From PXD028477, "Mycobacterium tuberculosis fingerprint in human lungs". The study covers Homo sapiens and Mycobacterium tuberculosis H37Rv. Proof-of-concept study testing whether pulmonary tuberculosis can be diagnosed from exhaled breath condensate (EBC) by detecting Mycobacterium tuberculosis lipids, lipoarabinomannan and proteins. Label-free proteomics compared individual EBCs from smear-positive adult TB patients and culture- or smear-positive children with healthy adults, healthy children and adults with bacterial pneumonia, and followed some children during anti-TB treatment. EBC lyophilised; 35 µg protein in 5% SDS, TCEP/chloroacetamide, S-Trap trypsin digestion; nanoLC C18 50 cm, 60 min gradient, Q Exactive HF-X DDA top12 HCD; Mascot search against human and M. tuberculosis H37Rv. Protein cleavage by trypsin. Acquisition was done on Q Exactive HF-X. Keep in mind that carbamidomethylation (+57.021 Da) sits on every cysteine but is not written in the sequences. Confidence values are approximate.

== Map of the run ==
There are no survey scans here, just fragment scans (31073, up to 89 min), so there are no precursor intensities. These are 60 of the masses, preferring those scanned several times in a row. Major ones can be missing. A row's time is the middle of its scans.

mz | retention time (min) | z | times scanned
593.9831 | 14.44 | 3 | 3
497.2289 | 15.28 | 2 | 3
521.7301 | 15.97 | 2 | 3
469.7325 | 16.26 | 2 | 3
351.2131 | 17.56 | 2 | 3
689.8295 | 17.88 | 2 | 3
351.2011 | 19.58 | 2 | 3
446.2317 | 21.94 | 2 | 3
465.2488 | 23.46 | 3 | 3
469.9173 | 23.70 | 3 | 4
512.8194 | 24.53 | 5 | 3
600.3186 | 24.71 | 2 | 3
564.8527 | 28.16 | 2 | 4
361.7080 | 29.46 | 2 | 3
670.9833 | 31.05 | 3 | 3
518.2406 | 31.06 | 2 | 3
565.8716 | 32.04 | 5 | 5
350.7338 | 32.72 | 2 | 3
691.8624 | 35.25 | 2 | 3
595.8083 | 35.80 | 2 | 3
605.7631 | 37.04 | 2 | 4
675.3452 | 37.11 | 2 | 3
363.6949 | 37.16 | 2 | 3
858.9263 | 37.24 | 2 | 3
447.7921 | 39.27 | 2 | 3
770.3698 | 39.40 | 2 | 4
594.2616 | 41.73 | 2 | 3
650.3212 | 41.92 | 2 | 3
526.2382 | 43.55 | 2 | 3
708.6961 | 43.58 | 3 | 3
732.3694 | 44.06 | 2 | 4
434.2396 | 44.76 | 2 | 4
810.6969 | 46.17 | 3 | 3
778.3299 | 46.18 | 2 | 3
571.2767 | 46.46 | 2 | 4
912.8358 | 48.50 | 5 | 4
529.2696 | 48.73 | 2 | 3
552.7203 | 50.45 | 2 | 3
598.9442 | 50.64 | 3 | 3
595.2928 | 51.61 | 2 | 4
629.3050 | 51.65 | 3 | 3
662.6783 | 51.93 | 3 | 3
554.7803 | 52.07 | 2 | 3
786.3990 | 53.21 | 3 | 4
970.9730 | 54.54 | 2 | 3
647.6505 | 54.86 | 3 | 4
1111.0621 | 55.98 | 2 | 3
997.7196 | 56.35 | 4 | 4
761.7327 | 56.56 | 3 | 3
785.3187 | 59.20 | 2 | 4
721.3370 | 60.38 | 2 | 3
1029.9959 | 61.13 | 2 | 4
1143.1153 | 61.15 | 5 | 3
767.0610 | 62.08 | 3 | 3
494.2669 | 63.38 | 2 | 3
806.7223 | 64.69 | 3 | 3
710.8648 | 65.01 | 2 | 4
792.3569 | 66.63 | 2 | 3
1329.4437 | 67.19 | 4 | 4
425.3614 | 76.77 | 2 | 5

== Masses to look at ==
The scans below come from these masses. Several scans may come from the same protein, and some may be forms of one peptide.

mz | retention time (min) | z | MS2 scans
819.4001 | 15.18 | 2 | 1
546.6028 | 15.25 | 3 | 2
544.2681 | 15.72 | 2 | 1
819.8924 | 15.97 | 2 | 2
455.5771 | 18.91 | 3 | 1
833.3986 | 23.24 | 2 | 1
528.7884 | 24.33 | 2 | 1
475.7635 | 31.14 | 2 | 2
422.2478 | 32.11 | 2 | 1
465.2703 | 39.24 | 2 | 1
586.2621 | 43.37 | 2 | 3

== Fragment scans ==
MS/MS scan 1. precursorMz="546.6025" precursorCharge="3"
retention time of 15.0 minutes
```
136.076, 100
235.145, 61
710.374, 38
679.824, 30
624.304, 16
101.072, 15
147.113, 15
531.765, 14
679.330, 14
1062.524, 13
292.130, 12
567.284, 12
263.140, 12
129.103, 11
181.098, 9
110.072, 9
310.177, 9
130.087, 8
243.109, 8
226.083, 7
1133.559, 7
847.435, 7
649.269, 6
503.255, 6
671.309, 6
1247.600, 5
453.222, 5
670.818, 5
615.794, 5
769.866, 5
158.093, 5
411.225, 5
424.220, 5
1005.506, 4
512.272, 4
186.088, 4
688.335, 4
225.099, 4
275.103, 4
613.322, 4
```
Peaks accounted for: 101.072 imm Q, 110.072 imm H, 129.103 y1-H2O, 130.087 y1-NH3, 136.076 imm Y, 147.113 y1, 158.093 internal-NA-CO, 186.088 internal-NA, 235.145 a2, 243.109 internal-QN, 263.140 b2, 292.130 internal-YQ, 310.177 y2, 411.225 y3, 424.220 y7(2+), 503.255 y9(2+), 512.272 y4, 531.765 y10(2+), 567.284 y11(2+), 613.322 y5, 615.794 y12-NH3(2+), 624.304 y12(2+), 679.330 y13-H2O(2+), 679.824 y13-NH3(2+), 688.335 y13(2+), 710.374 y6, 769.866 y14(2+), 847.435 y7, 1005.506 y9, 1062.524 y10, 1133.559 y11, 1247.600 y12
Proposed peptides:
- VYQNAGGTHPTTTYK - confident
From: Immunogenic protein MPT64 (mpt64, P9WIN9, Mycobacterium tuberculosis)

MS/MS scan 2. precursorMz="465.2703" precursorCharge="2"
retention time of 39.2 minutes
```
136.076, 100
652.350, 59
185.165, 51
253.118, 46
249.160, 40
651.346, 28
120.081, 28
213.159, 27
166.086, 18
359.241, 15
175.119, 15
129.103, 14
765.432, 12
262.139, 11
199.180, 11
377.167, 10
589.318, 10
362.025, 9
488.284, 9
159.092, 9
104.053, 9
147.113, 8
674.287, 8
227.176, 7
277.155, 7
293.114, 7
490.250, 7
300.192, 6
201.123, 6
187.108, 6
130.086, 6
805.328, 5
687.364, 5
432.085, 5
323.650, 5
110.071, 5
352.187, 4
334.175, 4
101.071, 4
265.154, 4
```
Peaks accounted for: -
Proposed peptides: not identified

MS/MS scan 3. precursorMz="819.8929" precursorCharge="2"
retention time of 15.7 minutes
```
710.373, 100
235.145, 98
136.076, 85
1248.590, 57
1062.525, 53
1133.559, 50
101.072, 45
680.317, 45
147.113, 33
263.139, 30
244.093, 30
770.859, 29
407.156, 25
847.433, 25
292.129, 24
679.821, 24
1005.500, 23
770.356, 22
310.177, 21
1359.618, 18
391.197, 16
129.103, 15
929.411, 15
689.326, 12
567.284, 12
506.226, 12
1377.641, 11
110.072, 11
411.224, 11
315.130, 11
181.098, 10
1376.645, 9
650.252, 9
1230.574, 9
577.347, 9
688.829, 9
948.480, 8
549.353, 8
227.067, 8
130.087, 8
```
Relative to scan 1, the neutral mass is about 0.99 Da heavier. Shared peaks include scan 1's y2, y3, y6, y7, y9, y10, y11 and y11(2+). Moved by the same mass, divided by the ion's charge: that scan's y12 to 1248.590, y13(2+) to 688.829, y14(2+) to 770.356.
Peaks accounted for: 101.072 imm Q, 110.072 imm H, 129.103 y1-H2O, 130.087 y1-NH3, 136.076 imm Y, 147.113 y1, 235.145 a2, 244.093 internal-QN(deam), 263.139 b2, 292.129 internal-YQ, 310.177 y2, 315.130 internal-QN(deam)A, 391.197 b3, 407.156 internal-YQN(deam), 411.224 y3, 506.226 b4, 567.284 y11(2+), 679.821 y13-H2O(2+), 680.317 y13-NH3(2+), 688.829 y13(2+), 689.326 y13(2+) isotope, 710.373 y6, 770.356 y14(2+), 770.859 y14(2+) isotope, 847.433 y7, 929.411 b9, 948.480 y8, 1005.500 y9, 1062.525 y10, 1133.559 y11, 1230.574 y12-H2O, 1248.590 y12, 1359.618 y13-NH3, 1376.645 y13, 1377.641 y13 isotope
Proposed peptides:
- VYQN(deam)AGGTHPTTTYK - confident
From: Immunogenic protein MPT64 (mpt64, P9WIN9, Mycobacterium tuberculosis)

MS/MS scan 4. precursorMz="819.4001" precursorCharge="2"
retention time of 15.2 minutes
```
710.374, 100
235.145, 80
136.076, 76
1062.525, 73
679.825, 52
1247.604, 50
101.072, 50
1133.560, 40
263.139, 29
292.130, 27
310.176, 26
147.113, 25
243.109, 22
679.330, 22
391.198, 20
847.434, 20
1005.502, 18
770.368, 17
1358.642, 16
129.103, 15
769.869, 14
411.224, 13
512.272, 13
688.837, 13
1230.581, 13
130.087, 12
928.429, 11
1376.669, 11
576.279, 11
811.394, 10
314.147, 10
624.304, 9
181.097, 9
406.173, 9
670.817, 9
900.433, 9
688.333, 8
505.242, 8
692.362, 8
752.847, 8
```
The same neutral mass as scan 1, at another charge and at about the same time. Shared peaks include that scan's y7, y9, y10, y11, y12, y12(2+), y13(2+) and y14(2+).
Peaks accounted for: 101.072 imm Q, 129.103 y1-H2O, 130.087 y1-NH3, 136.076 imm Y, 147.113 y1, 235.145 a2, 243.109 internal-QN, 263.139 b2, 292.130 internal-YQ, 310.176 y2, 314.147 internal-QNA, 391.198 b3, 406.173 internal-YQN, 411.224 y3, 505.242 b4, 512.272 y4, 576.279 b5, 624.304 y12(2+), 679.330 y13-H2O(2+), 679.825 y13-NH3(2+), 688.333 y13(2+), 688.837 y13(2+) isotope, 692.362 y6-H2O, 710.374 y6, 769.869 y14(2+), 770.368 y14(2+) isotope, 847.434 y7, 900.433 a9, 928.429 b9, 1005.502 y9, 1062.525 y10, 1133.560 y11, 1230.581 y12-NH3, 1247.604 y12, 1358.642 y13-NH3
Proposed peptides:
- VYQNAGGTHPTTTYK - confident
From: Immunogenic protein MPT64 (mpt64, P9WIN9, Mycobacterium tuberculosis)

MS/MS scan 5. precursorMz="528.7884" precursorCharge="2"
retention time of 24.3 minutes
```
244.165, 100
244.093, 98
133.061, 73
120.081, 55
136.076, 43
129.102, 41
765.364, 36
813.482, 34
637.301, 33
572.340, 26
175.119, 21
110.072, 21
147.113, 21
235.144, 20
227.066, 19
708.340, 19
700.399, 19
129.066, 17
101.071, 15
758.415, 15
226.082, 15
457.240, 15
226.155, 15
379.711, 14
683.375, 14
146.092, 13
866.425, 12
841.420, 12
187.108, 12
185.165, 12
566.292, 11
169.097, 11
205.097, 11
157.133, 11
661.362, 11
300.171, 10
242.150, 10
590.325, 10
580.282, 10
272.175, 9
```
Peaks accounted for: 101.071 imm Q, 129.102 y1-H2O, 147.113 y1, 226.082 b2-H2O, 226.155 y2-H2O, 227.066 b2-NH3, 242.150 y5-H2O(2+), 244.093 b2, 244.165 y2, 572.340 y6, 683.375 y7-NH3, 700.399 y7, 813.482 y8
Proposed peptides:
- DQLQASGIPK - confident
From: N-acetylmuramoyl-L-alanine amidase Rv3717 (Rv3717, I6Y4D2, Mycobacterium tuberculosis)

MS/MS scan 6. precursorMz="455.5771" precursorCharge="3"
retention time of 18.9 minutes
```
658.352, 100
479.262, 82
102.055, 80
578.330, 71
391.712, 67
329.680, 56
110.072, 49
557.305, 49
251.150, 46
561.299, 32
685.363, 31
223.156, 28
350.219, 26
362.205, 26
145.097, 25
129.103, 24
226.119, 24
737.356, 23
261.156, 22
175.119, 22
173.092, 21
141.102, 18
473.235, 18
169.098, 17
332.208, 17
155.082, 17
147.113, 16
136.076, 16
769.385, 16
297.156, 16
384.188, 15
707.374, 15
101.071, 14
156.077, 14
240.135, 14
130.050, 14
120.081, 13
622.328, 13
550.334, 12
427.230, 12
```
Peaks accounted for: 101.071 imm Q, 102.055 imm E, 110.072 imm H, 129.103 y1-H2O, 141.102 internal-PA-CO, 147.113 y1, 169.098 internal-PA, 173.092 y4-NH3(2+), 223.156 a2, 240.135 b4(2+), 251.150 b2, 261.156 y3, 297.156 internal-PAQ, 329.680 y7(2+), 332.208 b3-H2O, 350.219 b3, 362.205 y4, 473.235 y5-NH3, 479.262 b4, 550.334 a5, 561.299 y6, 578.330 b5, 658.352 y7, 707.374 b6, 769.385 y8-H2O
Proposed peptides:
- HLVEVEPAQTGGK - confident
From: Large ribosomal subunit protein uL30 (rpmD, P9WHA3, Mycobacterium tuberculosis)

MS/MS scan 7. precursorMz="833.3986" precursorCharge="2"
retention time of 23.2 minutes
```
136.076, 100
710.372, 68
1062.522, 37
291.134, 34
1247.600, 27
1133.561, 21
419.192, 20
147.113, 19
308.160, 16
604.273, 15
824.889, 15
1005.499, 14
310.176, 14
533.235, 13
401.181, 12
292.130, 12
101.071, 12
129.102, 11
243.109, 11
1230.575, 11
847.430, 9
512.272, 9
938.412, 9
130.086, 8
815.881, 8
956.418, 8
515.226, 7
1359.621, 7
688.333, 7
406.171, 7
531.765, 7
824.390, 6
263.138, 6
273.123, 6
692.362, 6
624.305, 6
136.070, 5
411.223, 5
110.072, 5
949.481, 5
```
Compared with scan 1, the neutral mass is about 28.00 Da heavier. Recurring here: that scan's y7, y9, y10, y10(2+), y11, y12, y12(2+) and y13(2+). Shifted by that mass: that scan's b2 to 291.134.
Peaks accounted for: 101.071 imm Q, 110.072 imm H, 129.102 y1-H2O, 130.086 y1-NH3, 136.076 imm Y, 147.113 y1, 243.109 internal-QN, 263.138 a2, 273.123 b2-H2O, 291.134 b2, 292.130 internal-YQ, 310.176 y2, 401.181 b3-H2O, 406.171 internal-YQN, 411.223 y3, 419.192 b3, 512.272 y4, 515.226 b4-H2O, 531.765 y10(2+), 533.235 b4, 604.273 b5, 624.305 y12(2+), 688.333 y13(2+), 692.362 y6-H2O, 710.372 y6, 824.390 precursor-H2O(2+), 824.889 precursor-NH3(2+), 847.430 y7, 938.412 b9-H2O, 956.418 b9, 1005.499 y9, 1062.522 y10, 1133.561 y11, 1230.575 y12-NH3, 1247.600 y12
Proposed peptides:
- (fo)-VYQNAGGTHPTTTYK - leaning
From: Immunogenic protein MPT64 (mpt64, P9WIN9, Mycobacterium tuberculosis), if the peptide is right

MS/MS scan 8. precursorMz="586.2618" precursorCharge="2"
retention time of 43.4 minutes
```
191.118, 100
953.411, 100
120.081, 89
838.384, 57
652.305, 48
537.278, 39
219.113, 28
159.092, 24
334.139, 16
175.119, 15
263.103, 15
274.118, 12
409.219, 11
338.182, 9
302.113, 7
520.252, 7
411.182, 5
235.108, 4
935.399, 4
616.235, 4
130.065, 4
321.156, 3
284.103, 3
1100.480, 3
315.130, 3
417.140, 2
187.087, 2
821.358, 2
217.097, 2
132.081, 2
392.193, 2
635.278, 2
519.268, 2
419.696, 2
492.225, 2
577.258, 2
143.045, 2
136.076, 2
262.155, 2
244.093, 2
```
Peaks accounted for: 120.081 imm F, 136.076 imm Y, 159.092 imm W, 175.119 y1, 191.118 a2, 219.113 b2, 235.108 internal-AY, 244.093 internal-DQ, 263.103 internal-FD, 274.118 internal-DW-CO, 302.113 internal-DW, 315.130 internal-DQA, 321.156 y2-NH3, 334.139 b3, 338.182 y2, 392.193 y3-NH3, 409.219 y3, 411.182 y6-NH3(2+), 417.140 internal-DWD, 419.696 y6(2+), 519.268 y4-H2O, 520.252 y4-NH3, 537.278 y4, 577.258 precursor-H2O(2+), 635.278 y5-NH3, 652.305 y5, 821.358 y6-NH3, 838.384 y6, 935.399 y7-H2O, 953.411 y7, 1100.480 y8
Proposed peptides:
- AFDWDQAYR - confident
From: Immunogenic protein MPT64 (mpt64, P9WIN9, Mycobacterium tuberculosis)

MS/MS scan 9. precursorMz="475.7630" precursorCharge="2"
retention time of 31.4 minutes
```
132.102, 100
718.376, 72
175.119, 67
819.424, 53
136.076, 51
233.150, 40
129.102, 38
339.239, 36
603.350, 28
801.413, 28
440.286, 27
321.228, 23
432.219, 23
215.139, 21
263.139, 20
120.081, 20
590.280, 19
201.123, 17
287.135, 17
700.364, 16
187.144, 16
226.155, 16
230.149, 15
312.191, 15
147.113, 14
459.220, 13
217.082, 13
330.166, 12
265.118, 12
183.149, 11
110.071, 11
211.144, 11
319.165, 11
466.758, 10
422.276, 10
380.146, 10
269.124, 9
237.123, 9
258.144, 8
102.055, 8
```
Peaks accounted for: 132.102 y1, 136.076 imm Y, 183.149 internal-PI-CO, 211.144 internal-PI, 215.139 y2-H2O, 217.082 internal-DT, 226.155 b2, 233.150 y2, 237.123 internal-TY-CO, 265.118 internal-TY, 312.191 internal-PIT, 321.228 b3-H2O, 330.166 y3-H2O, 339.239 b3, 380.146 internal-TYD, 422.276 b4-H2O, 440.286 b4, 466.758 precursor-H2O(2+), 590.280 internal-PITYD, 603.350 b5, 700.364 b6-H2O, 718.376 b6, 801.413 b7-H2O, 819.424 b7
Proposed peptides:
- KPITYDTL - confident
From: Immunogenic protein MPT64 (mpt64, P9WIN9, Mycobacterium tuberculosis)

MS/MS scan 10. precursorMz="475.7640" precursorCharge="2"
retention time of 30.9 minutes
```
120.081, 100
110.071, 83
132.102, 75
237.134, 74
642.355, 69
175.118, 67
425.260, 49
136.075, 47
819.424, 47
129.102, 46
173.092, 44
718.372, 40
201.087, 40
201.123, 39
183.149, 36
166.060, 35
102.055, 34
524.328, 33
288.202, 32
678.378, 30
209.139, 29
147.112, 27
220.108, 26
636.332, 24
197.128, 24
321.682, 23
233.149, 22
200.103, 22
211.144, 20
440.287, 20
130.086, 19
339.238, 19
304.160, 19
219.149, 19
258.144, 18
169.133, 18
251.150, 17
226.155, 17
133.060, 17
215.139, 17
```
Same precursor as scan 9. Recurring here: that scan's b2, b3, b4, b6, b7, y1 and y2.
Peaks accounted for: 132.102 y1, 136.075 imm Y, 215.139 y2-H2O, 226.155 b2, 233.149 y2, 339.238 b3, 440.287 b4, 718.372 b6, 819.424 b7
Proposed peptides:
- KPITYDTL - confident
From: Immunogenic protein MPT64 (mpt64, P9WIN9, Mycobacterium tuberculosis)

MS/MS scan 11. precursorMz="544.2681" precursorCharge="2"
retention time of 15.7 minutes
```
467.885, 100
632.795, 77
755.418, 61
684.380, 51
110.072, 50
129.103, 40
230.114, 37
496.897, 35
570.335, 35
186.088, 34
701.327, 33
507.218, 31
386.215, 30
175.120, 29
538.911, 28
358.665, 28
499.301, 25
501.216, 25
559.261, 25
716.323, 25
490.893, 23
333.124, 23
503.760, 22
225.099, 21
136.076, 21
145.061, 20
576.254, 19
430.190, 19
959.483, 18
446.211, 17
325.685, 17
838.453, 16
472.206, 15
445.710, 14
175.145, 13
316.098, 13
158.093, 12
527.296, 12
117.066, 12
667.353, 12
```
Peaks accounted for: 158.093 a2, 186.088 b2, 230.114 y2, 316.098 b3-NH3, 333.124 b3, 386.215 y3, 499.301 y4, 570.335 y5, 667.353 y6-NH3, 684.380 y6, 755.418 y7, 838.453 y8-CH4SO
Proposed peptides:
- ANM(ox)ANALRPN - confident
From: N-acetylmuramoyl-L-alanine amidase Rv3717 (Rv3717, I6Y4D2, Mycobacterium tuberculosis)

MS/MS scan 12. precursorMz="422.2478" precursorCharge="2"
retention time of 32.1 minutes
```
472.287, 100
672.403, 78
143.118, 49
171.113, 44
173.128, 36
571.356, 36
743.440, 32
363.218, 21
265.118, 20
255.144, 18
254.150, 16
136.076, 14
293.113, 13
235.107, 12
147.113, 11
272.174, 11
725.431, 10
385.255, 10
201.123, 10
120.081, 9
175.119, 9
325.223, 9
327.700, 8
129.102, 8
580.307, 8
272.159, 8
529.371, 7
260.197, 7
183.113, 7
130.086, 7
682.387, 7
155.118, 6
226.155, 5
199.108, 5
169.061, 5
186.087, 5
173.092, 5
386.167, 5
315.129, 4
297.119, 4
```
Peaks accounted for: 129.102 y1-H2O, 130.086 y1-NH3, 147.113 y1, 169.061 b2-H2O, 260.197 y2, 297.119 b3-H2O, 315.129 b3, 386.167 b4, 529.371 y5
Proposed peptides:
- (fo)-GTQAVVLK - doubtful
From: Immunogenic protein MPT64 (mpt64, P9WIN9, Mycobacterium tuberculosis), if the peptide is right

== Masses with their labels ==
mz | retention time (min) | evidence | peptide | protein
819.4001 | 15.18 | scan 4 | VYQNAGGTHPTTTYK | mpt64
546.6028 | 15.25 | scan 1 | VYQNAGGTHPTTTYK | mpt64
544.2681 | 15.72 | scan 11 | ANM(ox)ANALRPN | Rv3717
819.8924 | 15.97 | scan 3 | VYQN(deam)AGGTHPTTTYK | mpt64
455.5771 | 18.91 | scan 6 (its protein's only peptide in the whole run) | HLVEVEPAQTGGK | rpmD (rests on one peptide)
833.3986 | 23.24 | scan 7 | (fo)-VYQNAGGTHPTTTYK (uncertain) | mpt64, if the peptide is right
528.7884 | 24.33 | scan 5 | DQLQASGIPK | Rv3717
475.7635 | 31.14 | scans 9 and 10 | KPITYDTL | mpt64
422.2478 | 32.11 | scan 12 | (fo)-GTQAVVLK (only a guess) | mpt64, if the peptide is right
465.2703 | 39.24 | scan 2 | no label | -
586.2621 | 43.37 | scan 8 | AFDWDQAYR | mpt64

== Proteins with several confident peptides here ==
- Scans 1, 3, 4, 8, 9 and 10: 3 peptides of Immunogenic protein MPT64 (mpt64, P9WIN9, Mycobacterium tuberculosis). These scans cover residues 116-147 of its 228 residues. Scans 7 and 12 may belong here too.
- Scans 5 and 11: 2 peptides of N-acetylmuramoyl-L-alanine amidase Rv3717 (Rv3717, I6Y4D2, Mycobacterium tuberculosis). These scans cover residues 110-119 and 162-171 of its 241 residues.